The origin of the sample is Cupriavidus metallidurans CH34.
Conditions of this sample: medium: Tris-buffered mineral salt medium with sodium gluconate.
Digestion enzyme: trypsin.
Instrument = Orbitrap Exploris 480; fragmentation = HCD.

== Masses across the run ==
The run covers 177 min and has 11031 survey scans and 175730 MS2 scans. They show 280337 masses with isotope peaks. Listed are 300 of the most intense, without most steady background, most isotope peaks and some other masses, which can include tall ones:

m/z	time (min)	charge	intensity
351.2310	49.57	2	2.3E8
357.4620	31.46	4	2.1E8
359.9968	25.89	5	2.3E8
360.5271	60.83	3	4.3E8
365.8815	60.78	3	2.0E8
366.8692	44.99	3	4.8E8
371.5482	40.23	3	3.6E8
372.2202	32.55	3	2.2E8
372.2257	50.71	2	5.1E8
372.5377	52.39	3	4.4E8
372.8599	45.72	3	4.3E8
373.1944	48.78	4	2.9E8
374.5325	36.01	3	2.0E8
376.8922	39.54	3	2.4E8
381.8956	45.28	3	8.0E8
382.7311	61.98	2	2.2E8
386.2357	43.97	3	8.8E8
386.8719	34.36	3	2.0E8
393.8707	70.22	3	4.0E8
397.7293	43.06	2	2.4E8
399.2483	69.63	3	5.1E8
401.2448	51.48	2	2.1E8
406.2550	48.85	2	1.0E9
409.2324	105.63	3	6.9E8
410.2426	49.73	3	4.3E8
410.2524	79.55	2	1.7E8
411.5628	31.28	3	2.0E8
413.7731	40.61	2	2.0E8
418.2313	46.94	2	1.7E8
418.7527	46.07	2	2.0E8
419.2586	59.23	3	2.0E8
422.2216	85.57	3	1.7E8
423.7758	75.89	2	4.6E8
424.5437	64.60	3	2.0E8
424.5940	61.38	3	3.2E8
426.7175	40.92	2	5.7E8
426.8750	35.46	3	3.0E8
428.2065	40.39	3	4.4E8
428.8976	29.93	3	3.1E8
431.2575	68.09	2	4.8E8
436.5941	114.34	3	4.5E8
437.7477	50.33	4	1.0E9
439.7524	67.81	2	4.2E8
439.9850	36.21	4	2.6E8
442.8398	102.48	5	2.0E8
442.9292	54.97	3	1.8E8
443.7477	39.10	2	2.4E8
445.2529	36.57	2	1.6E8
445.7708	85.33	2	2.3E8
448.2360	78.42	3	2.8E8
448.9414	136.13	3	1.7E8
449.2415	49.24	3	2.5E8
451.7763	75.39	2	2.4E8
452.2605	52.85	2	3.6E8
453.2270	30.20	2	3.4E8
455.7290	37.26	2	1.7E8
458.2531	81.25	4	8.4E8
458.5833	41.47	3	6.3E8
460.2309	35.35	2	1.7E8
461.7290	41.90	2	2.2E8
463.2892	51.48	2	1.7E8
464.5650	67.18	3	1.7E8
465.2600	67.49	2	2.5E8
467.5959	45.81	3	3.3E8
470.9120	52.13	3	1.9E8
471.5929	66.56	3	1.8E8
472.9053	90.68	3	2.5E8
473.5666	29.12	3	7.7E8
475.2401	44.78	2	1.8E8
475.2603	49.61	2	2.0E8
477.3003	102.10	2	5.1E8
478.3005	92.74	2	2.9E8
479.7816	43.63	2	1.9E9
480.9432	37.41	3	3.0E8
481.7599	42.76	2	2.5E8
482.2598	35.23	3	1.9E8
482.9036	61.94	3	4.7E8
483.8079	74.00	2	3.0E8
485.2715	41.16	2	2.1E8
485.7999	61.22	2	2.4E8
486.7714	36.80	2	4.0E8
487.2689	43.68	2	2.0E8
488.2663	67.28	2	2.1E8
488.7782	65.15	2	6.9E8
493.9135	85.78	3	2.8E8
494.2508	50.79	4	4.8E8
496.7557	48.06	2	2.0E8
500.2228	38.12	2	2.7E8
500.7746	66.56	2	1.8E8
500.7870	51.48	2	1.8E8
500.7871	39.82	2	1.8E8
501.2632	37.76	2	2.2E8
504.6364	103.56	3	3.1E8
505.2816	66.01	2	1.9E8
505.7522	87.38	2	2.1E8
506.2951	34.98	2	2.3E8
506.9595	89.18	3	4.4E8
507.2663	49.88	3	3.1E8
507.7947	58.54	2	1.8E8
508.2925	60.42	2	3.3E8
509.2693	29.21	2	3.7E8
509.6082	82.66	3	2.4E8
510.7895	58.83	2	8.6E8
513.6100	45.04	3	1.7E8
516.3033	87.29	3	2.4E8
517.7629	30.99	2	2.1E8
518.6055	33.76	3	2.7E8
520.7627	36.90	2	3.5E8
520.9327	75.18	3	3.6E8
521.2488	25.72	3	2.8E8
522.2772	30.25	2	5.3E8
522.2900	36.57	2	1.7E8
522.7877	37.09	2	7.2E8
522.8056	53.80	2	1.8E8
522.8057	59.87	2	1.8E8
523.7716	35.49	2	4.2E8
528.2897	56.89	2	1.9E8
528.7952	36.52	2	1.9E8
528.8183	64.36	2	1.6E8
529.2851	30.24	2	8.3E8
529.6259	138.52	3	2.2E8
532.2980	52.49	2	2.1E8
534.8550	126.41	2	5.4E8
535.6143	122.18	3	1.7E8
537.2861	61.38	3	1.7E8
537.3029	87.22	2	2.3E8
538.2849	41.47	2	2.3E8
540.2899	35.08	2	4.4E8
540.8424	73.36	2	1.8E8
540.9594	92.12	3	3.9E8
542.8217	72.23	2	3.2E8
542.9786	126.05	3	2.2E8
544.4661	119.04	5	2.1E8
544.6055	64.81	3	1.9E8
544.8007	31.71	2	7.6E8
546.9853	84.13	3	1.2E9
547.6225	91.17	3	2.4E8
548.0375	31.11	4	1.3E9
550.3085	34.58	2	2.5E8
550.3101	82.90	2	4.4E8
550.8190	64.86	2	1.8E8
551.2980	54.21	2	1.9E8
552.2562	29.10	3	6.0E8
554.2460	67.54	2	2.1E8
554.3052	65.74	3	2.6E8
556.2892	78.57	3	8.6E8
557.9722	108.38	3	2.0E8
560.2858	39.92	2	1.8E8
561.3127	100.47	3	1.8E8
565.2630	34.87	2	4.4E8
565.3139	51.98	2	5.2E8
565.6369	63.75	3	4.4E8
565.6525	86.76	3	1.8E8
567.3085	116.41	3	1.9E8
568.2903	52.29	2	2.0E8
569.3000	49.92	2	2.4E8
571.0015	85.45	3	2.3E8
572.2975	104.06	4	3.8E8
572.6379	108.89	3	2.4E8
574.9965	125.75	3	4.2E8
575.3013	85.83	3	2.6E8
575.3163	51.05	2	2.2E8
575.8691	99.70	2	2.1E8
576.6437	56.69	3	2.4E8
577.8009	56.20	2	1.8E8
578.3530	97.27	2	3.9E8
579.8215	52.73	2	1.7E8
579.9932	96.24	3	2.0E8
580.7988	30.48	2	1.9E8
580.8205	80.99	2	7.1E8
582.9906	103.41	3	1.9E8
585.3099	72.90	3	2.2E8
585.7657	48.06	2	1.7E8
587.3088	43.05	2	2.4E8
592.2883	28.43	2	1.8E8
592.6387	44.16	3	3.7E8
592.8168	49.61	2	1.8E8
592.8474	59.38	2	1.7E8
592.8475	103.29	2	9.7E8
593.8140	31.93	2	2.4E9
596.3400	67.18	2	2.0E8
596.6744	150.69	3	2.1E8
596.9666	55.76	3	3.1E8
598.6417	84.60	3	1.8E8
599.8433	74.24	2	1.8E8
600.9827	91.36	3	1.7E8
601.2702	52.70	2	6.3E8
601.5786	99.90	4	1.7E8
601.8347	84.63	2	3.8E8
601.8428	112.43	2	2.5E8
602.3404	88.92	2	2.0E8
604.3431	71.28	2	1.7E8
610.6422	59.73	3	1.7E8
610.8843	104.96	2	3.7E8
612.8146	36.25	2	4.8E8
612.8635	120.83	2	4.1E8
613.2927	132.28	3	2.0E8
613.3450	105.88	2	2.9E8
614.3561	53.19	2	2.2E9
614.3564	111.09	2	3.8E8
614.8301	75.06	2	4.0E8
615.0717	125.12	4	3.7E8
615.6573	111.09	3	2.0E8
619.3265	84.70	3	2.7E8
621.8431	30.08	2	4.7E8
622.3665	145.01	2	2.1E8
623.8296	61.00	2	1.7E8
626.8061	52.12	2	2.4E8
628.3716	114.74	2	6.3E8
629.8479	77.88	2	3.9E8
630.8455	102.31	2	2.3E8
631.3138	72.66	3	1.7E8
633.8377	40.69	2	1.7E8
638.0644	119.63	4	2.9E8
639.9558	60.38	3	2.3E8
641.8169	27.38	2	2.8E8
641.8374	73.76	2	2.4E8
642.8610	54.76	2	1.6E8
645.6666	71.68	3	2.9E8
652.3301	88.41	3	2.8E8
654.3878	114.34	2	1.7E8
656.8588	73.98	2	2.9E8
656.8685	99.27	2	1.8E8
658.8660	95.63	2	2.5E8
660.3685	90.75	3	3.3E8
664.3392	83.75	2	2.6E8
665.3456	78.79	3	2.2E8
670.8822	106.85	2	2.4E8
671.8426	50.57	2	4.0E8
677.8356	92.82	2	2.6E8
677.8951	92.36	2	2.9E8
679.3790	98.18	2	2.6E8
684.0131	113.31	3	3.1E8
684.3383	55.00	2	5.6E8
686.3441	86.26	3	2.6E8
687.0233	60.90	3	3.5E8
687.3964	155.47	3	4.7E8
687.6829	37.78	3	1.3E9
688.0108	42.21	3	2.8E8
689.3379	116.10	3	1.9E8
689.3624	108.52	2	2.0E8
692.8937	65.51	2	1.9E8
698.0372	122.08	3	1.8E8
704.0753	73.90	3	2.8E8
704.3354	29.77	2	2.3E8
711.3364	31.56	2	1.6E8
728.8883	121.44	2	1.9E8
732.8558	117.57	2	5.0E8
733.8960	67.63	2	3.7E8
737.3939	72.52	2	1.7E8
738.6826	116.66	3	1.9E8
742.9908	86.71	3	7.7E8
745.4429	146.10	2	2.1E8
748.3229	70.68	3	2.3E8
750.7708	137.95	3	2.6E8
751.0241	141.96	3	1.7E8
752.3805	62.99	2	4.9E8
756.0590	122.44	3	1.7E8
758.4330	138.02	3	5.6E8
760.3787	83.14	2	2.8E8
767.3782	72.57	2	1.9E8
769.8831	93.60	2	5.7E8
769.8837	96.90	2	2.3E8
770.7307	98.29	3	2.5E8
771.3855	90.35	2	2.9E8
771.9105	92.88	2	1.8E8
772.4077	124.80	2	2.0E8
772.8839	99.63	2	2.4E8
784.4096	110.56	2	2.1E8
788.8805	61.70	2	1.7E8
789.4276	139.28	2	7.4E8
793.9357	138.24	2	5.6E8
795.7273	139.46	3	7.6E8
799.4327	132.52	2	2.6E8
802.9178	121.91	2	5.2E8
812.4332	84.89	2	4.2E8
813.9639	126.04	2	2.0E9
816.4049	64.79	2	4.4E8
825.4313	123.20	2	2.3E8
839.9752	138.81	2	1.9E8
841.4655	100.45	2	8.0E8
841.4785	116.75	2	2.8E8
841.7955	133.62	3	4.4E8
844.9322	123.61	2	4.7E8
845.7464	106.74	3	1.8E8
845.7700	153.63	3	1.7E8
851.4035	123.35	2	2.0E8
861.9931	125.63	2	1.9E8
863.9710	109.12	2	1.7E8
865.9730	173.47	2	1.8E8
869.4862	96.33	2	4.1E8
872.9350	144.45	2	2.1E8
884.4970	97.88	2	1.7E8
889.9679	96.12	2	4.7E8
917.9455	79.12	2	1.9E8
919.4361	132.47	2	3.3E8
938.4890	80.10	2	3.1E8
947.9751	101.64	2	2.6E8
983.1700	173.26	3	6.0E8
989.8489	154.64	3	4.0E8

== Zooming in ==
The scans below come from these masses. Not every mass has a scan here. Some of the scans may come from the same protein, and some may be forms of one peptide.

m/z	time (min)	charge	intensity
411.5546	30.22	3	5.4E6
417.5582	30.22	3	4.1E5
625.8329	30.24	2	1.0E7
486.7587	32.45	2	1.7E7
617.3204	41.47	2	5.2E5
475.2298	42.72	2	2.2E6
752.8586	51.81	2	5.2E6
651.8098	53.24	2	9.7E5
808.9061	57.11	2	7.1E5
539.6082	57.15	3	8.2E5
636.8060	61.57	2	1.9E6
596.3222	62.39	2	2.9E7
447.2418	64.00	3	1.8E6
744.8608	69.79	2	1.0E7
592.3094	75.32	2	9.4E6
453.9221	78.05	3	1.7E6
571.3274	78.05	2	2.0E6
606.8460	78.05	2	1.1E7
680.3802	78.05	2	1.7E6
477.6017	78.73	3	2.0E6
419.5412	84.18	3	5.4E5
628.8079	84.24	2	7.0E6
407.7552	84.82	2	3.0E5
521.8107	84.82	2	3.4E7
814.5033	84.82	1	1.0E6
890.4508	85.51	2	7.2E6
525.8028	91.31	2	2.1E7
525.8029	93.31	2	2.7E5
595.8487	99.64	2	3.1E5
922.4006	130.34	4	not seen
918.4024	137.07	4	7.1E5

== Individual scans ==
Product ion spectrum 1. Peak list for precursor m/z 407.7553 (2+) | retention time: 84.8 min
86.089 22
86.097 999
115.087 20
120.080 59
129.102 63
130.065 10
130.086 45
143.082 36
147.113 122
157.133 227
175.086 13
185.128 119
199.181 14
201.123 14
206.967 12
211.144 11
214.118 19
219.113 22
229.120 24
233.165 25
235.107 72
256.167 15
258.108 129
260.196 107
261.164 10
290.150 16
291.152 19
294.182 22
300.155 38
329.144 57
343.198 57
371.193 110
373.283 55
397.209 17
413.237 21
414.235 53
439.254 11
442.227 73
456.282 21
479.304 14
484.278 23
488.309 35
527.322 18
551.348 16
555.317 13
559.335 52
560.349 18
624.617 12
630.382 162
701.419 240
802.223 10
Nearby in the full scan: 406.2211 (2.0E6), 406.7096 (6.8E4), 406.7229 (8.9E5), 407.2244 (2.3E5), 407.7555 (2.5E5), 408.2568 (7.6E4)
Identified fragments: 147.113 is y1, 260.196 is y2, 373.283 is y3, 488.309 is y4, 559.335 is y5, 630.382 is y6, 701.419 is y7, 185.128 is b2, 256.167 is b3, 442.227 is b5, 555.317 is b6, 129.102 is y1-H2O, 130.086 is y1-NH3, 157.133 is a2, 414.235 is a5, 527.322 is a6, 115.087 is internal AA-CO, 143.082 is internal AA, 201.123 is internal DL-CO, 214.118 is internal AAA, 229.120 is internal DL, 258.108 is internal AAD, 300.155 is internal ADL, 329.144 is internal AAAD, 371.193 is internal AADL, 413.237 is internal ADLL, 86.097 is Imm-L/I
Sequences that fit:
1. IAAADLLK | 0.99

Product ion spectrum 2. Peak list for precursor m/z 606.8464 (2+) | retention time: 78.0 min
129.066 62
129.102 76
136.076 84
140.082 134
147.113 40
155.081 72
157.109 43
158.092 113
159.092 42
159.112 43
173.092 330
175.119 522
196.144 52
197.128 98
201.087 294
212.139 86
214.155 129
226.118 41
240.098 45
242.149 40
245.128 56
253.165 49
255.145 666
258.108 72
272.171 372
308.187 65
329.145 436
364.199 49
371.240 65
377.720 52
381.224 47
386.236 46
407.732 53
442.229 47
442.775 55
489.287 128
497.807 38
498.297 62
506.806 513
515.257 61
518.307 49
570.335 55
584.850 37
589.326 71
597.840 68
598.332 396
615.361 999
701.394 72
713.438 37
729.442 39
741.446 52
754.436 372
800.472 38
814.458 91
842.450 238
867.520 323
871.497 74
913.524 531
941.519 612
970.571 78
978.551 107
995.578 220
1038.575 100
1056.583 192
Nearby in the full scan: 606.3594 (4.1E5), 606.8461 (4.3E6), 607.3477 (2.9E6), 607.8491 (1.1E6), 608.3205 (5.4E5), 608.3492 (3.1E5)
Identified fragments: 175.119 is y1, 272.171 is y2, 371.240 is y3, 518.307 is y4, 615.361 is y5, 308.187 is y5++, 386.236 is y6++, 442.775 is y7++, 506.806 is y8++, 201.087 is b2, 329.145 is b3, 442.229 is b4, 598.332 is b5, 842.450 is b7, 941.519 is b8, 1038.575 is b9, 157.109 is y1-H2O, 158.092 is y1-NH3, 255.145 is y2-NH3, 754.436 is y6-NH3, 377.720 is y6-NH3++, 867.520 is y7-NH3, 995.578 is y8-NH3, 498.297 is y8-NH3++, 173.092 is a2, 570.335 is a5, 814.458 is a7, 913.524 is a8, 597.840 is precursor-H2O++, 197.128 is internal VP, 214.155 is internal QI-CO, 240.098 is internal EQ-H2O, 242.149 is internal QI, 245.128 is internal PF, 258.108 is internal EQ
Sequences that fit:
1. AEQIRPFVPR | 0.99

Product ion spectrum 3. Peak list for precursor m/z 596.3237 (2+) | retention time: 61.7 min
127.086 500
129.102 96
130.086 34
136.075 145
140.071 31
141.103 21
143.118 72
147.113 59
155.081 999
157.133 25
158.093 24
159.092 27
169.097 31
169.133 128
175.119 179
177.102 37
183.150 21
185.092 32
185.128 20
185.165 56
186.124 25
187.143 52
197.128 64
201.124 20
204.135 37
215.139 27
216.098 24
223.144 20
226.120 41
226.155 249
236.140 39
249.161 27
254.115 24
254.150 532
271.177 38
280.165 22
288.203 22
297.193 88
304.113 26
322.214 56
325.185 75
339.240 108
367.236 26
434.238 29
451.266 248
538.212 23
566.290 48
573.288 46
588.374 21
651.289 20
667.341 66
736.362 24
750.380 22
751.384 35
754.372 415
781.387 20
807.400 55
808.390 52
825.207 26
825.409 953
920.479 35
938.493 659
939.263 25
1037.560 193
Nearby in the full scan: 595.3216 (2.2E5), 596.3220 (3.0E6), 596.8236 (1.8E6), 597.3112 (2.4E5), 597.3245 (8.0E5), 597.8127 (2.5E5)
Identified fragments: 175.119 is y1, 288.203 is y2, 451.266 is y3, 566.290 is y4, 667.341 is y5, 754.372 is y6, 825.409 is y7, 938.493 is y8, 1037.560 is y9, 155.081 is b2, 254.150 is b3, 367.236 is b4, 158.093 is y1-NH3, 271.177 is y2-NH3, 434.238 is y3-NH3, 736.362 is y6-H2O, 807.400 is y7-H2O, 808.390 is y7-NH3, 920.479 is y8-H2O, 236.140 is b3-H2O, 127.086 is a2, 226.155 is a3, 339.240 is a4, 157.133 is internal IA-CO, 169.133 is internal PV-CO, 185.128 is internal IA, 197.128 is internal PV, 304.113 is internal STD, 136.075 is Imm-Y
Sequences that fit:
1. GPVIASTDYIR | 0.99

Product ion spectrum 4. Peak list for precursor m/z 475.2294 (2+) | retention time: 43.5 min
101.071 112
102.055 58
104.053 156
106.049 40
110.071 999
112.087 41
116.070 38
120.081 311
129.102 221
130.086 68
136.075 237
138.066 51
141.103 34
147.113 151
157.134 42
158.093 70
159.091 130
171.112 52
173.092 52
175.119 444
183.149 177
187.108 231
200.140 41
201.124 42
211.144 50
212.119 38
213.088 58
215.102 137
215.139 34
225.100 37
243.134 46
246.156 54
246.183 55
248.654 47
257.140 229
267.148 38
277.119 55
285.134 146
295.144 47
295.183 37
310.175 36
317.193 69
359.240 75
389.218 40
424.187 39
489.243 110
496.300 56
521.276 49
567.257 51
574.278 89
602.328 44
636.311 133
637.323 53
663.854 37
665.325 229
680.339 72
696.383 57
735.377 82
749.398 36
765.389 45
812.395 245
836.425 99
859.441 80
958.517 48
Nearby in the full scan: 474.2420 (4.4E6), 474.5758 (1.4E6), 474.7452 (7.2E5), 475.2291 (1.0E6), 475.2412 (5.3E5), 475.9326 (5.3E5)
Identified fragments: 175.119 is y1, 389.218 is y3, 665.325 is y5, 812.395 is y6, 285.134 is b2, 158.093 is y1-NH3, 257.140 is a2, 267.148 is internal FF-CO, 277.119 is internal FE, 295.144 is internal FF, 424.187 is internal FFE, 102.055 is Imm-E, 110.071 is Imm-H, 112.087 is Imm-R-NH3, 120.081 is Imm-F
Sequences that fit:
1. HFFEVDR | 0.95
Likely co-fragmented peptide: DVVFGDAAR (2+), giving 215.102 is b2, 246.156 is y2, 317.193 is y3, 489.243 is y5, 636.311 is y6, 735.377 is y7

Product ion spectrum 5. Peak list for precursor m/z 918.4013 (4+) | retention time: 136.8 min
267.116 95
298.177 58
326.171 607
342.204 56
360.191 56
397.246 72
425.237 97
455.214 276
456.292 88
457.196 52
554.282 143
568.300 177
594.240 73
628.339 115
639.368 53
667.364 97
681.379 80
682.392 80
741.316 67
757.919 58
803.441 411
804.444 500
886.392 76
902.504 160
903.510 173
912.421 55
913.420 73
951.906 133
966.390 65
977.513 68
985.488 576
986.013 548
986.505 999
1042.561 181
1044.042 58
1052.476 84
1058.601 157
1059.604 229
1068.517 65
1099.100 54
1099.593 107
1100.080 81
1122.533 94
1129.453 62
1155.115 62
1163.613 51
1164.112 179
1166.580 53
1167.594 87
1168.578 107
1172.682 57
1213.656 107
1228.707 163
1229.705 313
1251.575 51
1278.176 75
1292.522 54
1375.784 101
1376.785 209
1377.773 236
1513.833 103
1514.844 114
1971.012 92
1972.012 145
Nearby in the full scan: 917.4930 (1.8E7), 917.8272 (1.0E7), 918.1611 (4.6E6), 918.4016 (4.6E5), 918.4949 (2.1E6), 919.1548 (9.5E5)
Identified fragments: 628.339 is y6, 985.488 is y9, 1122.533 is y10, 1251.575 is y11, 886.392 is y15++, 951.906 is y16++, 966.390 is b8, 1129.453 is b9, 1292.522 is b10, 267.116 is a2
Sequences that fit:
1. MYAEQEDVYYYLTVMNENYEHPEMPAGVER | 0.90
Likely co-fragmented peptide: VPEVEILPAC[Carbamidomethyl]QHFGLGVVPYSPIAR (3+), giving 326.171 is b3, 456.292 is y4, 554.282 is b5, 667.364 is b6, 803.441 is y7, 1058.601 is y10, 1228.707 is y12, 1375.784 is y13

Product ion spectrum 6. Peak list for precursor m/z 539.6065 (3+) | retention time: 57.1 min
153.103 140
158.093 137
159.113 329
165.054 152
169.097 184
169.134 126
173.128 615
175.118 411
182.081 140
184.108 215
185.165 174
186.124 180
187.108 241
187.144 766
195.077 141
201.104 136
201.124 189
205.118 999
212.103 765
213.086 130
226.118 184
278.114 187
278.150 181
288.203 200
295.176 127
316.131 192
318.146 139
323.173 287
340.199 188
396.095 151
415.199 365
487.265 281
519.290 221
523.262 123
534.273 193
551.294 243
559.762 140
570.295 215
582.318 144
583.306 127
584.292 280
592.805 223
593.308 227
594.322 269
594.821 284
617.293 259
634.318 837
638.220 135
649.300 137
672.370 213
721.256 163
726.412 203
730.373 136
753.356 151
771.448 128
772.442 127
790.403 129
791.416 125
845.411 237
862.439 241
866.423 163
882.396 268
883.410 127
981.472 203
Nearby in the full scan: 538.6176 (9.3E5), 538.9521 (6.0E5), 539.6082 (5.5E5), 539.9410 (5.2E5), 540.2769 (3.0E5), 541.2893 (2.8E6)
Identified fragments: 205.118 is y2, 519.290 is b4, 634.318 is b5, 845.411 is b7, 592.805 is b10++, 187.108 is y2-H2O, 318.146 is y3-H2O, 415.199 is y4-H2O, 617.293 is b5-NH3, 584.292 is b10-NH3++, 316.131 is internal PMS, 340.199 is internal PNK, 551.294 is internal PNKPN, 593.308 is b10++ 13C
Sequences that fit:
1. KYNLDPNKPNPMSV | 0.90

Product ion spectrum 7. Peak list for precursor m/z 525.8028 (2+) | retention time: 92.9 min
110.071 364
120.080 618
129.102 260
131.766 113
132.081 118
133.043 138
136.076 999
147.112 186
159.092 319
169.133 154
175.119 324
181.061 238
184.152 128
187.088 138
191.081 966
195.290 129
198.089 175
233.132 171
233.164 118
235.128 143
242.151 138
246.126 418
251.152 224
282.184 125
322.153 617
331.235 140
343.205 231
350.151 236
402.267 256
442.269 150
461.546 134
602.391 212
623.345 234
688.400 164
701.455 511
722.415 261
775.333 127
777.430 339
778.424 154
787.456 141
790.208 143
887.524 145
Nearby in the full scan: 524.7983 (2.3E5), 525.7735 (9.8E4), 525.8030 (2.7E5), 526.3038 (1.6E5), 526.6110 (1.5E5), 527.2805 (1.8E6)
Identified fragments: 147.112 is y1, 331.235 is y3, 402.267 is y4, 602.391 is y6, 701.455 is y7, 887.524 is y8, 350.151 is b2, 129.102 is y1-H2O, 322.153 is a2, 242.151 is internal VAA, 136.076 is Imm-Y, 159.092 is Imm-W
Sequences that fit:
1. YWVTVAALK | 0.99

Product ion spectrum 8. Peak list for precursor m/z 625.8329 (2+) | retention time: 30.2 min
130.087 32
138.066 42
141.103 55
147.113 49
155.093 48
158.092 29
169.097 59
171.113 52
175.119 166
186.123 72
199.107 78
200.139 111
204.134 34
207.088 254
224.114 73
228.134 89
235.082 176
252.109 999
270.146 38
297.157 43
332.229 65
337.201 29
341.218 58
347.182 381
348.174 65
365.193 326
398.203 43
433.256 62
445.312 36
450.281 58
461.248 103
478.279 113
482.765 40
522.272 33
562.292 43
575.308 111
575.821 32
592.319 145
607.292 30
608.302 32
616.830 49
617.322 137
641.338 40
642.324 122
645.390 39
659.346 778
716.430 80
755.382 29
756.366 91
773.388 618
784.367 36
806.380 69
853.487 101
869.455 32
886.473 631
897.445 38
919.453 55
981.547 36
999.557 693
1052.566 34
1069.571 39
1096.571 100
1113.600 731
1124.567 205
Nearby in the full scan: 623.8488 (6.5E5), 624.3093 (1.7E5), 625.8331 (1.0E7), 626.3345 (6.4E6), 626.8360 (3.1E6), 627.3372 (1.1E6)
Identified fragments: 175.119 is y1, 461.248 is y4, 562.292 is y5, 659.346 is y6, 773.388 is y7, 886.473 is y8, 999.557 is y9, 1113.600 is y10, 252.109 is b2, 365.193 is b3, 478.279 is b4, 592.319 is b5, 158.092 is y1-NH3, 641.338 is y6-H2O, 642.324 is y6-NH3, 755.382 is y7-H2O, 756.366 is y7-NH3, 981.547 is y9-H2O, 1096.571 is y10-NH3, 235.082 is b2-NH3, 347.182 is b3-H2O, 224.114 is a2, 337.201 is a3, 450.281 is a4, 616.830 is precursor-H2O++, 617.322 is precursor-NH3++, 171.113 is internal PT-CO, 199.107 is internal PT, 200.139 is internal NL-CO, 228.134 is internal NL, 341.218 is internal NLL
Sequences that fit:
1. HNLLNPTGTQR | 0.99

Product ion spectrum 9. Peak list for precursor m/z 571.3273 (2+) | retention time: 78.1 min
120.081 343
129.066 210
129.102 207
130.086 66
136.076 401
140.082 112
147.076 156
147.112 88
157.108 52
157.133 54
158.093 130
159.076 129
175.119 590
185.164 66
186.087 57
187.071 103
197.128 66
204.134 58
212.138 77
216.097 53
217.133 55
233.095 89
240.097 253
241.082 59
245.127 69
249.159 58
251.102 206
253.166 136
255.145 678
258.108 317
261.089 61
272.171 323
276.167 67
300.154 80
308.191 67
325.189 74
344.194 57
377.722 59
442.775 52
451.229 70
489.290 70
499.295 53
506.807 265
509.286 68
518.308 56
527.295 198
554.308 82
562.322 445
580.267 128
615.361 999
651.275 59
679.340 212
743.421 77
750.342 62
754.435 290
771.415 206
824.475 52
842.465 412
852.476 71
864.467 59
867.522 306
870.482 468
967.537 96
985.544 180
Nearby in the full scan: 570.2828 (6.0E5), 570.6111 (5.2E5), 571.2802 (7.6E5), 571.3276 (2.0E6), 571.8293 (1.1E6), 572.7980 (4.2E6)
Compared with scan 2, this peptide measures about 71.04 Da lighter. The two peak together, so the shorter may have broken off the longer in the ion source. Recurring here: that scan's y1, y2, y4, y5, y7++ and y8++. Moved by the same mass: that scan's b3 to 258.108 (b2 here), b5 to 527.295 (b4 here), b7 to 771.415 (b6 here), b8 to 870.482 (b7 here), b9 to 967.537 (b8 here).
Identified fragments: 175.119 is y1, 272.171 is y2, 518.308 is y4, 615.361 is y5, 442.775 is y7++, 506.807 is y8++, 258.108 is b2, 527.295 is b4, 771.415 is b6, 870.482 is b7, 967.537 is b8, 157.108 is y1-H2O, 158.093 is y1-NH3, 255.145 is y2-NH3, 754.435 is y6-NH3, 377.722 is y6-NH3++, 867.522 is y7-NH3, 240.097 is b2-H2O, 241.082 is b2-NH3, 509.286 is b4-H2O, 852.476 is b7-H2O, 499.295 is a4, 743.421 is a6, 562.322 is precursor-H2O++, 197.128 is internal VP, 217.133 is internal PF-CO, 245.127 is internal PF, 344.194 is internal PFV, 120.081 is Imm-F
Sequences that fit:
1. EQIRPFVPR | 0.99

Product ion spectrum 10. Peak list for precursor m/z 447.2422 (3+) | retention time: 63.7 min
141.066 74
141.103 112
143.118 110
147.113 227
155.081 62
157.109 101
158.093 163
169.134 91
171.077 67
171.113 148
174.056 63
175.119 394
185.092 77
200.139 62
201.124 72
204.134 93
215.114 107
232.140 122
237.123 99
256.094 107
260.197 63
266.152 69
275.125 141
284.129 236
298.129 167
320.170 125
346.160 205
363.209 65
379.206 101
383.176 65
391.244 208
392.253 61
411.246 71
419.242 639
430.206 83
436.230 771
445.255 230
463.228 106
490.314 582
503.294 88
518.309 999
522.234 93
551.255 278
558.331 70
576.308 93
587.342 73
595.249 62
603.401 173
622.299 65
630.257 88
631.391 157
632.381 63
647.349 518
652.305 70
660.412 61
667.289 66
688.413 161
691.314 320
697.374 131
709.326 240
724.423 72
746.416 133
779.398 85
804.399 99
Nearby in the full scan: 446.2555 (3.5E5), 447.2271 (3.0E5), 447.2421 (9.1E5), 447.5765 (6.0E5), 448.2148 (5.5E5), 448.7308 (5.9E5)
Identified fragments: 175.119 is y1, 232.140 is y2, 379.206 is y3, 436.230 is y4, 551.255 is y5, 652.305 is y6, 709.326 is y7, 320.170 is b2, 419.242 is b3, 518.309 is b4, 631.391 is b5, 688.413 is b6, 157.109 is y1-H2O, 158.093 is y1-NH3, 215.114 is y2-NH3, 691.314 is y7-H2O, 346.160 is y7-H2O++, 804.399 is y8-H2O, 391.244 is a3, 490.314 is a4, 603.401 is a5, 143.118 is internal LG-CO, 171.113 is internal LG
Sequences that fit:
1. RYVVLGTDGFGR | 0.99

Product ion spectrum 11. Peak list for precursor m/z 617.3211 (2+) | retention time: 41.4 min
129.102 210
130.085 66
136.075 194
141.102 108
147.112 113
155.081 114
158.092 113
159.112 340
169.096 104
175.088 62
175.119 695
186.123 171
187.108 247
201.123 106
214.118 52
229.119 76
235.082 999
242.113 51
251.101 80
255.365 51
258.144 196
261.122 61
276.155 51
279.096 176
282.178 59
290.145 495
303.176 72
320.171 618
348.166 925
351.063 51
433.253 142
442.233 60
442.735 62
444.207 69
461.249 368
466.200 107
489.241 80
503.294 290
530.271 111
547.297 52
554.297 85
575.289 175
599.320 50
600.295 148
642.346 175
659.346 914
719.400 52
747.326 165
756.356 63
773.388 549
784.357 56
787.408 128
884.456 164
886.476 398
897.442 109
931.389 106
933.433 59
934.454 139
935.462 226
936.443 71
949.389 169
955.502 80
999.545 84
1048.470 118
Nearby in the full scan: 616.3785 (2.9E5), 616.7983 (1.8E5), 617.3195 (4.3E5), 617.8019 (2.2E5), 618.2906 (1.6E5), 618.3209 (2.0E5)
Compared with scan 8, the neutral mass is about 17.02 Da lighter. The peaks in common include that scan's y1, y6, y8 and y9. Moved by the same mass: scan 8's b2 to 235.082, b3 to 348.166, b4 to 461.249, b5 to 575.289.
Identified fragments: 175.119 is y1, 303.176 is y2, 659.346 is y6, 886.476 is y8, 999.545 is y9, 235.082 is b2, 348.166 is b3, 461.249 is b4, 575.289 is b5, 773.388 is b7, 530.271 is b10++, 158.092 is y1-NH3, 756.356 is b7-NH3, 320.171 is a3, 433.253 is a4, 547.297 is a5
Sequences that fit:
1. HN[Ammonia-loss]LLNPTGTQR | 0.75

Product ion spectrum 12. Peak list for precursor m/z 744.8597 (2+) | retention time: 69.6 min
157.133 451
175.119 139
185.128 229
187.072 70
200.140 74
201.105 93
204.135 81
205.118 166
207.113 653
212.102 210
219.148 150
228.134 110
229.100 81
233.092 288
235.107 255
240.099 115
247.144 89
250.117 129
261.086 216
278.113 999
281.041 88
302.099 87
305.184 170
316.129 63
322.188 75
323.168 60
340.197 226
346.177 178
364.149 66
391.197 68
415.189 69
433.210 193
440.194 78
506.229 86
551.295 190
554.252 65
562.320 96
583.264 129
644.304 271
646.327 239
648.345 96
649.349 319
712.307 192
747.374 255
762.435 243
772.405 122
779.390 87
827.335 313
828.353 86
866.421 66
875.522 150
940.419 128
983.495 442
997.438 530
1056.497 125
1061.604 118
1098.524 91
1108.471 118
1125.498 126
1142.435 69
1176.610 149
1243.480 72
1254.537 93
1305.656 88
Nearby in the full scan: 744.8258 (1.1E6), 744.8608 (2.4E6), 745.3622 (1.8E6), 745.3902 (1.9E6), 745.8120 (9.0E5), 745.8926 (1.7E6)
Compared with scan 6, the neutral mass is about 128.09 Da lighter. Shared peaks include that scan's y2. Moved by the same mass: scan 6's b4 to 391.197 (b3 here), b5 to 506.229 (b4 here).
Identified fragments: 205.118 is y2, 433.210 is y4, 644.304 is y6, 772.405 is y7, 983.495 is y9, 1098.524 is y10, 278.113 is b2, 391.197 is b3, 506.229 is b4, 1056.497 is b9, 261.086 is b2-NH3, 250.117 is a2, 316.129 is internal PMS, 340.197 is internal PNK, 440.194 is internal PNPM, 551.295 is internal PNKPN, 648.345 is internal PNKPNP
Sequences that fit:
1. YNLDPNKPNPMSV | 0.99
Likely co-fragmented peptide: SFEQGLDETC[Carbamidomethyl]FR (2+), giving 175.119 is y1, 235.107 is b2, 322.188 is y2, 364.149 is b3, 583.264 is y4, 712.307 is y5, 827.335 is y6, 940.419 is y7, 997.438 is y8, 1125.498 is y9, 1254.537 is y10

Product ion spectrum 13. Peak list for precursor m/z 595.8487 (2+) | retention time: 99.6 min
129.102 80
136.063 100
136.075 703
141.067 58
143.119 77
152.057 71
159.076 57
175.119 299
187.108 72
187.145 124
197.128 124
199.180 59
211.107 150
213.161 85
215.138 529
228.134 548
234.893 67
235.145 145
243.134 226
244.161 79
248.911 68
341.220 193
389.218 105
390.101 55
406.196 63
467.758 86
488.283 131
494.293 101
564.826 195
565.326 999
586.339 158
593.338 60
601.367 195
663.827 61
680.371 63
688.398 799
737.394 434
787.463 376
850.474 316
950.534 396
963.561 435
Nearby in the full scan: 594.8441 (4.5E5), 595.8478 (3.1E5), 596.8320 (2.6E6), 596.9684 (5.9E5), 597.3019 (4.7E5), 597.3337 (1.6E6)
Identified fragments: 175.119 is y1, 593.338 is y5, 680.371 is y6, 737.394 is y7, 850.474 is y8, 963.561 is y9, 228.134 is b2, 341.220 is b3, 211.107 is b2-NH3, 494.293 is b5-NH3
Sequences that fit:
1. VQLLGSGTIFR | 0.99
Likely co-fragmented peptide: ELYVSLVVDR (2+), giving 243.134 is b2, 406.196 is b3, 488.283 is y4, 601.367 is y5, 688.398 is y6, 787.463 is y7, 950.534 is y8

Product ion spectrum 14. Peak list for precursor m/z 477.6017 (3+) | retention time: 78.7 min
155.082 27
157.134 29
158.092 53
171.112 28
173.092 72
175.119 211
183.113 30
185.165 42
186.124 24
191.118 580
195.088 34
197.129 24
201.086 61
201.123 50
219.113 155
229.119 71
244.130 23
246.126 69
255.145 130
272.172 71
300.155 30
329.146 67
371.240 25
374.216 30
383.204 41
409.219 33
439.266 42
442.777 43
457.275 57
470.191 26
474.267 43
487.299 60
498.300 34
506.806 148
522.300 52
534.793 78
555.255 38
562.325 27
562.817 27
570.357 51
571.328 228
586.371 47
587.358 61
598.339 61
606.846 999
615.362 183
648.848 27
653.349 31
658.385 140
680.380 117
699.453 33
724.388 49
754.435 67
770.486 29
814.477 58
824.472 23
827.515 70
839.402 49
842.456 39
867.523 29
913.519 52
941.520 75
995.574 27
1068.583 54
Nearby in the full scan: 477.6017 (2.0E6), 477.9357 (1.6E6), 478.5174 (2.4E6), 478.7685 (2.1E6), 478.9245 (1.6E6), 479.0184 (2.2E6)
Compared with scan 2, this peptide measures about 218.11 Da heavier. Shared peaks include that scan's y1, y2, y3, y5, y7++ and y8++.
Identified fragments: 175.119 is y1, 272.172 is y2, 371.240 is y3, 186.124 is y3++, 615.362 is y5, 442.777 is y7++, 506.806 is y8++, 571.328 is y9++, 606.846 is y10++, 680.380 is y11++, 219.113 is b2, 158.092 is y1-NH3, 255.145 is y2-NH3, 598.339 is y5-NH3, 754.435 is y6-NH3, 867.523 is y7-NH3, 995.574 is y8-NH3, 562.325 is y9-H2O++, 562.817 is y9-NH3++, 191.118 is a2, 173.092 is internal AE-CO, 197.129 is internal VP, 201.086 is internal AE, 329.146 is internal AEQ
Sequences that fit:
1. AFAEQIRPFVPR | 0.99
Likely co-fragmented peptide: VGIFGHSMGGHGALVLAQR (4+), giving 374.216 is y3, 474.267 is b5, 487.299 is y4, 586.371 is y5, 699.453 is y6, 770.486 is y7, 827.515 is y8

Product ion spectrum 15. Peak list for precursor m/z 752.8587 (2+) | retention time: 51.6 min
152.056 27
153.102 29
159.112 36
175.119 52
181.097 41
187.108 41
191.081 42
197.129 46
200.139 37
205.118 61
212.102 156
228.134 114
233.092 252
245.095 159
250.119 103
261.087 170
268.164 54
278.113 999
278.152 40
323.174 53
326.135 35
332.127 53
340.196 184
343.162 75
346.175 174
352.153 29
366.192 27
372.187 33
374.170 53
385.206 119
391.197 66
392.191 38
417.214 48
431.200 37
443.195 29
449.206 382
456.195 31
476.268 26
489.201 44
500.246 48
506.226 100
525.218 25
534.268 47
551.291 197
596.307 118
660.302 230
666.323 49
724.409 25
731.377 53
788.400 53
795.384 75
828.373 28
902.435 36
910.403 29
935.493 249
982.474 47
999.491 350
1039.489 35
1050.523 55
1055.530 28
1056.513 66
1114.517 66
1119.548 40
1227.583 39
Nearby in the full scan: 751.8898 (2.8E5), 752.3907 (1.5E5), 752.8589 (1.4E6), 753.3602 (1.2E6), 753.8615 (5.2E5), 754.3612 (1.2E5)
Relative to scan 12, this peptide measures about 16.00 Da heavier. Recurring here: scan 12's b2, b3, b4, b9 and y2. Shifted by that mass: that scan's y4 to 449.206, y6 to 660.302, y7 to 788.400, y9 to 999.491, y10 to 1114.517.
Identified fragments: 205.118 is y2, 352.153 is y3, 449.206 is y4, 660.302 is y6, 788.400 is y7, 902.435 is y8, 999.491 is y9, 500.246 is y9++, 1114.517 is y10, 278.113 is b2, 391.197 is b3, 506.226 is b4, 1056.513 is b9, 187.108 is y2-H2O, 385.206 is y4-CH4SO, 431.200 is y4-H2O, 596.307 is y6-CH4SO, 935.493 is y9-CH4SO, 982.474 is y9-NH3, 1050.523 is y10-CH4SO, 261.087 is b2-NH3, 374.170 is b3-NH3, 489.201 is b4-NH3, 1039.489 is b9-NH3, 250.119 is a2, 200.139 is internal NL-CO, 212.102 is internal PN, 228.134 is internal NL, 245.095 is internal PM[Oxidation], 332.127 is internal PM[Oxidation]S, 340.196 is internal PNK, 343.162 is internal NLD, 551.291 is internal PNKPN
Sequences that fit:
1. YNLDPNKPNPM[Oxidation]SV | 0.99

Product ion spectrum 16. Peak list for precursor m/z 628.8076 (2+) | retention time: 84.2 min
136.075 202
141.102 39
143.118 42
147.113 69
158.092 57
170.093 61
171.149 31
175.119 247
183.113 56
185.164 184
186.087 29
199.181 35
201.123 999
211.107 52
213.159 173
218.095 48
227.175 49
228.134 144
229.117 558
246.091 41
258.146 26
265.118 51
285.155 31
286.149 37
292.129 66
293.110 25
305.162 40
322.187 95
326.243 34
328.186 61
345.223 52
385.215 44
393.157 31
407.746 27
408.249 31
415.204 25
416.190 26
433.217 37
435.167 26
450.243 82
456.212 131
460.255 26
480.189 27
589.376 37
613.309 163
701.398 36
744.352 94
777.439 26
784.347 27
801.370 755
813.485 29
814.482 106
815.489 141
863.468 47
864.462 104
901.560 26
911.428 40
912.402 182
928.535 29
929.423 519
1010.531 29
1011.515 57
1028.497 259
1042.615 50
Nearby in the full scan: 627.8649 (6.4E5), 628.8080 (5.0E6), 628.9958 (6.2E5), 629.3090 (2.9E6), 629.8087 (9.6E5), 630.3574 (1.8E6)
Identified fragments: 175.119 is y1, 322.187 is y2, 450.243 is y3, 613.309 is y4, 744.352 is y5, 801.370 is y6, 929.423 is y7, 1028.497 is y8, 229.117 is b2, 328.186 is b3, 158.092 is y1-NH3, 305.162 is y2-NH3, 433.217 is y3-NH3, 784.347 is y6-NH3, 912.402 is y7-NH3, 211.107 is b2-H2O, 201.123 is a2, 185.164 is internal IV-CO, 186.087 is internal QG, 213.159 is internal IV, 228.134 is internal VQ, 285.155 is internal VQG, 292.129 is internal YQ, 480.189 is internal QGMY, 136.075 is Imm-Y
Sequences that fit:
1. DIVQGMYQFR | 0.99

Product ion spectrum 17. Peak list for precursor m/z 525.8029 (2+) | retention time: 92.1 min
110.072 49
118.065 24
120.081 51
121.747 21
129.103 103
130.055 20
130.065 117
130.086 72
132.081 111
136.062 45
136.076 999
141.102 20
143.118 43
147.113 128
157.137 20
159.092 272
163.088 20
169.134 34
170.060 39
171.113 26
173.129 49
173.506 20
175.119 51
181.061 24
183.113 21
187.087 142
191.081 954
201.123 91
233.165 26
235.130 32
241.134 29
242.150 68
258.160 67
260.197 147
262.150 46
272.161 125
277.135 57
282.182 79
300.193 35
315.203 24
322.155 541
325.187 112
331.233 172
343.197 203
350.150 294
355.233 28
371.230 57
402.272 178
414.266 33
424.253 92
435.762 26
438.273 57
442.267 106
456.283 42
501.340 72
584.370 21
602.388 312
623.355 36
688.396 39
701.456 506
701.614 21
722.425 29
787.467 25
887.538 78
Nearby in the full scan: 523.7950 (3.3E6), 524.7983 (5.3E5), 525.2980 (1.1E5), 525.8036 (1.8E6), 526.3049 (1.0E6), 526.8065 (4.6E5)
Same precursor as scan 7. The peaks in common include that scan's b2, y1, y3, y4, y6, y7 and y8.
Identified fragments: 147.113 is y1, 260.197 is y2, 331.233 is y3, 402.272 is y4, 501.340 is y5, 602.388 is y6, 701.456 is y7, 887.538 is y8, 350.150 is b2, 129.103 is y1-H2O, 130.086 is y1-NH3, 435.762 is y8-NH3++, 322.155 is a2, 143.118 is internal VA-CO, 171.113 is internal VA, 173.129 is internal VT-CO, 183.113 is internal VT-H2O, 201.123 is internal VT, 242.150 is internal VAA, 272.161 is internal TVA, 282.182 is internal VTV-H2O, 300.193 is internal VTV, 343.197 is internal TVAA, 355.233 is internal VAAL, 371.230 is internal VTVA, 136.076 is Imm-Y, 159.092 is Imm-W
Sequences that fit:
1. YWVTVAALK | 0.99

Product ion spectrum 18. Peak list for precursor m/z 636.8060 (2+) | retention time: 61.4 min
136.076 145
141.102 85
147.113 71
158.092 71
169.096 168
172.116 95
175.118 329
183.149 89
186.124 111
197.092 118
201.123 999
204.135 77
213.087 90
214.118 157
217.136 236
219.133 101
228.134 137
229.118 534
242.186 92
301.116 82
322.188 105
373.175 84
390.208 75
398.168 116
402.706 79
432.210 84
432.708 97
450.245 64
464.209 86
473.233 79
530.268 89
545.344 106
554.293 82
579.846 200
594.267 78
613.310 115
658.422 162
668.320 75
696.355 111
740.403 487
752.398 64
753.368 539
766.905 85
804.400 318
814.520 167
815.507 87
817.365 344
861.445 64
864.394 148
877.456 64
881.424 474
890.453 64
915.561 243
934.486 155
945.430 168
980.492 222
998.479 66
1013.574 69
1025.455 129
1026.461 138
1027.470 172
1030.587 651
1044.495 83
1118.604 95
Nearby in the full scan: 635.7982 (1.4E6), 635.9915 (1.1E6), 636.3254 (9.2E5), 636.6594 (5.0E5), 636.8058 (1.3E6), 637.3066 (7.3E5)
Compared with scan 16, this peptide measures about 16.00 Da heavier. Recurring here: scan 16's b2, y1, y2, y3 and y4. Shifted by that mass: scan 16's y6 to 817.365, y7 to 945.430, y8 to 1044.495.
Identified fragments: 175.118 is y1, 322.188 is y2, 450.245 is y3, 613.310 is y4, 817.365 is y6, 945.430 is y7, 1044.495 is y8, 229.118 is b2, 158.092 is y1-NH3, 753.368 is y6-CH4SO, 881.424 is y7-CH4SO, 980.492 is y8-CH4SO, 1027.470 is y8-NH3, 201.123 is a2, 136.076 is Imm-Y
Sequences that fit:
1. DIVQGM[Oxidation]YQFR | 0.99

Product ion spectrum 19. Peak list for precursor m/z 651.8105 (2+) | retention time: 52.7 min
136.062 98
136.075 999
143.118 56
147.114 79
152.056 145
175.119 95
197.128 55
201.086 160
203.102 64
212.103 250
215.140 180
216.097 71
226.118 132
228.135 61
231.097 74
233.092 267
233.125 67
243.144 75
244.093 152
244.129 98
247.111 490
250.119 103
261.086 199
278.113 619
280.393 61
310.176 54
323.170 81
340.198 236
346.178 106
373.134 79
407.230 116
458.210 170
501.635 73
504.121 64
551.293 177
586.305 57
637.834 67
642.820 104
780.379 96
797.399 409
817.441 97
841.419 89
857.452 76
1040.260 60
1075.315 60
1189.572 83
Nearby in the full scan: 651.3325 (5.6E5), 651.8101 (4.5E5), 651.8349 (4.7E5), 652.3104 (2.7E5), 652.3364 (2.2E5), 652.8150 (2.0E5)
Compared with scan 12, this peptide measures about 186.10 Da lighter. The peaks in common include scan 12's b2. Moved by the same mass: scan 12's y4 to 247.111 (y2 here), y6 to 458.210 (y4 here), y7 to 586.305 (y5 here), y9 to 797.399 (y7 here).
Identified fragments: 247.111 is y2, 458.210 is y4, 586.305 is y5, 797.399 is y7, 278.113 is b2, 780.379 is y7-NH3, 261.086 is b2-NH3, 250.119 is a2, 212.103 is internal PN, 228.135 is internal NL, 243.144 is internal NK, 340.198 is internal PNK, 551.293 is internal PNKPN, 136.075 is Imm-Y
Sequences that fit:
1. YNLDPNKPNPM | 0.99

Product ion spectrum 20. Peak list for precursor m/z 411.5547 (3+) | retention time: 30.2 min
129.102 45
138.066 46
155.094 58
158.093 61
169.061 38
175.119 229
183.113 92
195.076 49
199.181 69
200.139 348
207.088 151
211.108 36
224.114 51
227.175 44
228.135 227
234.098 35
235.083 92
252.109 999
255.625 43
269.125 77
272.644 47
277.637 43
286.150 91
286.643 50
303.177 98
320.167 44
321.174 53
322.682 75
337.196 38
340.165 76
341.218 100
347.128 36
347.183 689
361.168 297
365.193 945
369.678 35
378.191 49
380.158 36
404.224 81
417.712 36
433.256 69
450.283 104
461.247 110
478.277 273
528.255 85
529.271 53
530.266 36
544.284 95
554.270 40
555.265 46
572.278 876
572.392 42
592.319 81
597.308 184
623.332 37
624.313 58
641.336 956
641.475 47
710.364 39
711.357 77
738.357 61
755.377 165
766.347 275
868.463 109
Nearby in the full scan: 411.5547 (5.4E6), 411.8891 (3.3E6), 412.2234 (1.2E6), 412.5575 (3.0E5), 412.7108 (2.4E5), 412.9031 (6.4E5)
Compared with scan 8, the neutral mass is about 18.01 Da lighter. Recurring here: that scan's b2, b3, b4, b5, y1 and y4. Shifted by that mass: scan 8's y5 to 544.284, y6 to 641.336, y7 to 755.377, y8 to 868.463.
Identified fragments: 175.119 is y1, 303.177 is y2, 404.224 is y3, 461.247 is y4, 544.284 is y5, 272.644 is y5++, 641.336 is y6, 321.174 is y6++, 755.377 is y7, 378.191 is y7++, 868.463 is y8, 252.109 is b2, 365.193 is b3, 478.277 is b4, 592.319 is b5, 158.093 is y1-NH3, 286.150 is y2-NH3, 624.313 is y6-NH3, 738.357 is y7-NH3, 369.678 is y7-NH3++, 234.098 is b2-H2O, 235.083 is b2-NH3, 347.183 is b3-H2O, 224.114 is a2, 337.196 is a3, 450.283 is a4, 199.181 is internal LL-CO, 200.139 is internal NL-CO, 227.175 is internal LL, 228.135 is internal NL, 341.218 is internal NLL
Sequences that fit:
1. HNLLNPT[Dehydrated]GTQR | 0.90

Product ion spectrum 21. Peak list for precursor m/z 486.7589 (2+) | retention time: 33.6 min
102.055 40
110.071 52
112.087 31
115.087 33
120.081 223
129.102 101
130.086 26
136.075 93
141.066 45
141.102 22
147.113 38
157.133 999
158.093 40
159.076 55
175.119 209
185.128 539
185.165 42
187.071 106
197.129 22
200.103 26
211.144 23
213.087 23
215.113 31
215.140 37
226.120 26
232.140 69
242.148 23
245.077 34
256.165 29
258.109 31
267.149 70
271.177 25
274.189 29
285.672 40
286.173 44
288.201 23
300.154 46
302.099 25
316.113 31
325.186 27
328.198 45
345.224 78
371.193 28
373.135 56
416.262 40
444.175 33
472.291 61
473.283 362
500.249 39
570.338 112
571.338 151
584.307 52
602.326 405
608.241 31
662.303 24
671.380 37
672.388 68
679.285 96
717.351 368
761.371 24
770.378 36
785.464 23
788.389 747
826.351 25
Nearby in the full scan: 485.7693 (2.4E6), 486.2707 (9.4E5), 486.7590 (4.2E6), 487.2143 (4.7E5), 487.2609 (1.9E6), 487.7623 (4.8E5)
Identified fragments: 175.119 is y1, 232.140 is y2, 345.224 is y3, 416.262 is y4, 473.283 is y5, 602.326 is y6, 717.351 is y7, 788.389 is y8, 185.128 is b2, 256.165 is b3, 371.193 is b4, 158.093 is y1-NH3, 215.113 is y2-NH3, 328.198 is y3-NH3, 770.378 is y8-H2O, 157.133 is a2, 159.076 is internal AD-CO, 187.071 is internal AD, 242.148 is internal GAI, 245.077 is internal DE, 258.109 is internal EGA, 300.154 is internal LAD, 302.099 is internal DEG, 316.113 is internal ADE, 373.135 is internal ADEG, 102.055 is Imm-E, 112.087 is Imm-R-NH3
Sequences that fit:
1. ALADEGAIGR | 0.99

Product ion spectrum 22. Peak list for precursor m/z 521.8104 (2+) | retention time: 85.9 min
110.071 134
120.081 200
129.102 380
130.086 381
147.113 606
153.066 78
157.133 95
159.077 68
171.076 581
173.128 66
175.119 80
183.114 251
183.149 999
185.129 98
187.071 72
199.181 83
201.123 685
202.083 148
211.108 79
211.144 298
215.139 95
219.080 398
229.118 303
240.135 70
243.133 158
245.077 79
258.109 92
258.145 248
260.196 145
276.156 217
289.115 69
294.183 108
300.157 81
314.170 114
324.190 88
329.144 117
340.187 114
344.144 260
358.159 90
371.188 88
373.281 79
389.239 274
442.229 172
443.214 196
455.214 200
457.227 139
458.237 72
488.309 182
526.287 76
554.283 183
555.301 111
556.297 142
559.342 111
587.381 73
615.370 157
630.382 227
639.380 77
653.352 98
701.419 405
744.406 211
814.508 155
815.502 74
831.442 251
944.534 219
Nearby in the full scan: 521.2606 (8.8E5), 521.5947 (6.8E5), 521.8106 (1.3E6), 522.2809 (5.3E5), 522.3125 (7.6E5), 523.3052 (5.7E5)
Relative to scan 1, this peptide measures about 228.11 Da heavier. The two peak together, so the shorter may have broken off the longer in the ion source. The peaks in common include that scan's y1, y2, y3, y4, y5, y6 and y7.
Identified fragments: 147.113 is y1, 260.196 is y2, 373.281 is y3, 488.309 is y4, 559.342 is y5, 630.382 is y6, 701.419 is y7, 814.508 is y8, 229.118 is b2, 129.102 is y1-H2O, 130.086 is y1-NH3, 211.108 is b2-H2O, 324.190 is b3-H2O, 201.123 is a2, 258.109 is internal AAD, 300.157 is internal ADL, 329.144 is internal AAAD
Sequences that fit:
1. EVIAAADLLK | 0.99

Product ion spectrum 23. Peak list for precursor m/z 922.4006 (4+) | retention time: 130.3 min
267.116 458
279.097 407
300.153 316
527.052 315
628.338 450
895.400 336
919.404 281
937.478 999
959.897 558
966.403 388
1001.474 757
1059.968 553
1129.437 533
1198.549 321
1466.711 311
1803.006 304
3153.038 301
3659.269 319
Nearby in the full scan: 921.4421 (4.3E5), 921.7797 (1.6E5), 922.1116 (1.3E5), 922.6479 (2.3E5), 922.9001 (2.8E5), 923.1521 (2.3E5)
Against scan 5, the neutral mass is about 16.00 Da heavier. The peaks in common include scan 5's b8, b9 and y6. Moved by the same mass, divided by the ion's charge: that scan's y9 to 1001.474, y16++ to 959.897.
Identified fragments: 628.338 is y6, 1001.474 is y9, 959.897 is y16++, 1059.968 is y18++, 966.403 is b8, 1129.437 is b9, 937.478 is y9-CH4SO, 267.116 is a2
Sequences that fit:
1. MYAEQEDVYYYLTVMNENYEHPEM[Oxidation]PAGVER | 0.60

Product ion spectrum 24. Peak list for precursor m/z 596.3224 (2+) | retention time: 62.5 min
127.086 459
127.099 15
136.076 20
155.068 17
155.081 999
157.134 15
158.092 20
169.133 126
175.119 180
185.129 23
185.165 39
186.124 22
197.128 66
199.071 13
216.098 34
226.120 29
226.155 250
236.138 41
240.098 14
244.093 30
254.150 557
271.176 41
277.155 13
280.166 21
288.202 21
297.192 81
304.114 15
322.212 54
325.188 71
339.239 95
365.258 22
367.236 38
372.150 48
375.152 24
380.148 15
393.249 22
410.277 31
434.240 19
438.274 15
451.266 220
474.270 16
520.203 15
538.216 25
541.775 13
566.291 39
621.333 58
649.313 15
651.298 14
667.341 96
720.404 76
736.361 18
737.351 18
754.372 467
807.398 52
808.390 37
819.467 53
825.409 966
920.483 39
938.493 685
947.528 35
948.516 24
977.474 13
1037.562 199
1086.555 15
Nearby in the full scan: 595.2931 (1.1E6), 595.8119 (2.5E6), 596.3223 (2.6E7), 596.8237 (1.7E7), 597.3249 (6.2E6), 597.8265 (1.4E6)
The same precursor as scan 3. Recurring here: scan 3's y2, y3, y4, y5, y6, y7, y8 and y9.
Identified fragments: 175.119 is y1, 288.202 is y2, 451.266 is y3, 566.291 is y4, 667.341 is y5, 754.372 is y6, 825.409 is y7, 938.493 is y8, 1037.562 is y9, 155.081 is b2, 254.150 is b3, 367.236 is b4, 438.274 is b5, 158.092 is y1-NH3, 271.176 is y2-NH3, 434.240 is y3-NH3, 736.361 is y6-H2O, 737.351 is y6-NH3, 807.398 is y7-H2O, 808.390 is y7-NH3, 920.483 is y8-H2O, 236.138 is b3-H2O, 127.086 is a2, 226.155 is a3, 339.239 is a4, 410.277 is a5, 157.134 is internal IA-CO, 169.133 is internal PV-CO, 185.129 is internal IA, 197.128 is internal PV, 277.155 is internal YI, 304.114 is internal STD, 375.152 is internal ASTD, 380.148 is internal TDY, 136.076 is Imm-Y
Sequences that fit:
1. GPVIASTDYIR | 0.99
Likely co-fragmented peptide: NEQVVFEVAR (2+), giving 244.093 is b2, 372.150 is b3, 474.270 is y4, 621.333 is y5, 720.404 is y6, 819.467 is y7, 947.528 is y8

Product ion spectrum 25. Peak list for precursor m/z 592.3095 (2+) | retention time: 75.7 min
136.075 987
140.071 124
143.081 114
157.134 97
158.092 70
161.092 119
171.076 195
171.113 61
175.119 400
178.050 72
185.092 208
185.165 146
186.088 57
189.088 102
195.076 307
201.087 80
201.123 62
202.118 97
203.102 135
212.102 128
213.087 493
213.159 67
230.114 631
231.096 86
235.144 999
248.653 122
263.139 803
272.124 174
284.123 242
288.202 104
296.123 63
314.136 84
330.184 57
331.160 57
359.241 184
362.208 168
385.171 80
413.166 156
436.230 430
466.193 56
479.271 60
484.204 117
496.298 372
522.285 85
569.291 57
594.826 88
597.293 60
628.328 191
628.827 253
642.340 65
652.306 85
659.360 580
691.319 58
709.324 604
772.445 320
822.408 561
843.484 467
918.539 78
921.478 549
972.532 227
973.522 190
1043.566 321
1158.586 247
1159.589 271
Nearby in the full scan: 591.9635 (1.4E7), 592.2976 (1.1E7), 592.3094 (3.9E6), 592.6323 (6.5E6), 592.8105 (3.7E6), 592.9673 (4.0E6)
Against scan 10, this peptide measures about 156.10 Da lighter. Recurring here: scan 10's y1, y4, y6 and y7. Moved by the same mass: that scan's b3 to 263.139 (b2 here), b4 to 362.208 (b3 here).
Identified fragments: 175.119 is y1, 436.230 is y4, 652.306 is y6, 709.324 is y7, 822.408 is y8, 921.478 is y9, 263.139 is b2, 362.208 is b3, 158.092 is y1-NH3, 691.319 is y7-H2O, 235.144 is a2, 136.075 is Imm-Y
Sequences that fit:
1. YVVLGTDGFGR | 0.99
Likely co-fragmented peptide: TQTSTPDAEALYHALR (3+), giving 230.114 is b2, 288.202 is y2, 331.160 is b3, 359.241 is y3, 496.298 is y4, 659.360 is y5, 772.445 is y6, 843.484 is y7, 972.532 is y8, 1043.566 is y9, 1158.586 is y10

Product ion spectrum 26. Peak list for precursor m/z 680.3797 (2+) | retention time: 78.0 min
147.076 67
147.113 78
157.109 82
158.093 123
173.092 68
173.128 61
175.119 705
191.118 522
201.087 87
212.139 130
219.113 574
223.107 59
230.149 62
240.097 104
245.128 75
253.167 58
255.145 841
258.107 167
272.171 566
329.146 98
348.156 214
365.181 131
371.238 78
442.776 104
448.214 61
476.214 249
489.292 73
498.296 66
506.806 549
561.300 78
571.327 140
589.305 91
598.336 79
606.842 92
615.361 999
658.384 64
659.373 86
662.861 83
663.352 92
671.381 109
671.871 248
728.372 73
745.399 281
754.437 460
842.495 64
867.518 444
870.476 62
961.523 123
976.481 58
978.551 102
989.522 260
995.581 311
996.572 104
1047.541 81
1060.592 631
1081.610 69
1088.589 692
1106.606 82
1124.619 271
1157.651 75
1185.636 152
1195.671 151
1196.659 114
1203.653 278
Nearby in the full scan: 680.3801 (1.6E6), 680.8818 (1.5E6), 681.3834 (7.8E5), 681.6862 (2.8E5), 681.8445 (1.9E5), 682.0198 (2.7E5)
Compared with scan 14, the neutral mass is about 71.04 Da lighter. The peaks in common include scan 14's y1, y2, y3, y5, y7++, y8++, y9++ and y10++.
Identified fragments: 175.119 is y1, 272.171 is y2, 371.238 is y3, 615.361 is y5, 442.776 is y7++, 506.806 is y8++, 571.327 is y9++, 606.842 is y10++, 219.113 is b2, 348.156 is b3, 476.214 is b4, 745.399 is b6, 989.522 is b8, 1088.589 is b9, 1185.636 is b10, 157.109 is y1-H2O, 158.093 is y1-NH3, 255.145 is y2-NH3, 598.336 is y5-NH3, 754.437 is y6-NH3, 867.518 is y7-NH3, 995.581 is y8-NH3, 498.296 is y8-NH3++, 1124.619 is y9-NH3, 728.372 is b6-NH3, 191.118 is a2, 961.523 is a8, 1060.592 is a9, 1157.651 is a10, 671.871 is precursor-NH3++, 173.092 is internal AE-CO, 201.087 is internal AE, 240.097 is internal EQ-H2O, 245.128 is internal PF, 258.107 is internal EQ, 329.146 is internal AEQ
Sequences that fit:
1. FAEQIRPFVPR | 0.99

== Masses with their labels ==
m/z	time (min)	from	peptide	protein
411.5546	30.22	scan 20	HNLLNPT[Dehydrated]GTQR	aceE
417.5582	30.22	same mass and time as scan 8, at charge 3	HNLLNPTGTQR	aceE
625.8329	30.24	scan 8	HNLLNPTGTQR	aceE
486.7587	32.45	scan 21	ALADEGAIGR	aceE
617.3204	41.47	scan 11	HN[Ammonia-loss]LLNPTGTQR (uncertain)	aceE, if the peptide is right
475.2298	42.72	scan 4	HFFEVDR	aceE
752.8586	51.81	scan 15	YNLDPNKPNPM[Oxidation]SV	aceE
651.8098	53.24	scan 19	YNLDPNKPNPM	aceE
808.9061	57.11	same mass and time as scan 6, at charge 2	KYNLDPNKPNPMSV	aceE
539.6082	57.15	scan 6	KYNLDPNKPNPMSV	aceE
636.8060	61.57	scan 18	DIVQGM[Oxidation]YQFR	aceE
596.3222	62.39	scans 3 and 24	GPVIASTDYIR	aceE
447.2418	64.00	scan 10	RYVVLGTDGFGR	aceE
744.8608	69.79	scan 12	YNLDPNKPNPMSV	aceE
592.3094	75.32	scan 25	YVVLGTDGFGR	aceE
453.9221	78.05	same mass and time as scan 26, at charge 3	FAEQIRPFVPR	aceE
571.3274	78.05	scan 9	EQIRPFVPR	aceE
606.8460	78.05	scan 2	AEQIRPFVPR	aceE
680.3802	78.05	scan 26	FAEQIRPFVPR	aceE
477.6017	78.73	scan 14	AFAEQIRPFVPR	aceE
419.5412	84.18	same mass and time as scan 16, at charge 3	DIVQGMYQFR	aceE
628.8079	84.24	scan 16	DIVQGMYQFR	aceE
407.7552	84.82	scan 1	IAAADLLK	aceE
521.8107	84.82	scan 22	EVIAAADLLK	aceE
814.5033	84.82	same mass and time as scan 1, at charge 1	IAAADLLK	aceE
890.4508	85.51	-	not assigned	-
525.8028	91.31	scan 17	YWVTVAALK	aceE
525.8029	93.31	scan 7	YWVTVAALK	aceE
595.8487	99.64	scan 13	VQLLGSGTIFR	aceE
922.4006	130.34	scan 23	MYAEQEDVYYYLTVMNENYEHPEM[Oxidation]PAGVER (uncertain)	aceE, if the peptide is right
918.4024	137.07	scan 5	MYAEQEDVYYYLTVMNENYEHPEMPAGVER	aceE

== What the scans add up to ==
- Scans 1, 2, 3, 4, 5, 6, 7, 8, 9, 10, 12, 13, 14, 15, 16, 17, 18, 19, 20, 21, 22, 24, 25 and 26: 19 peptides of Pyruvate dehydrogenase E1 component (aceE, Q1LP44). These scans cover residues 684-723, 734-754, 782-792, 805-839, 848-873 and 882-895 of its 895 residues. Scans 11 and 23 may belong here too.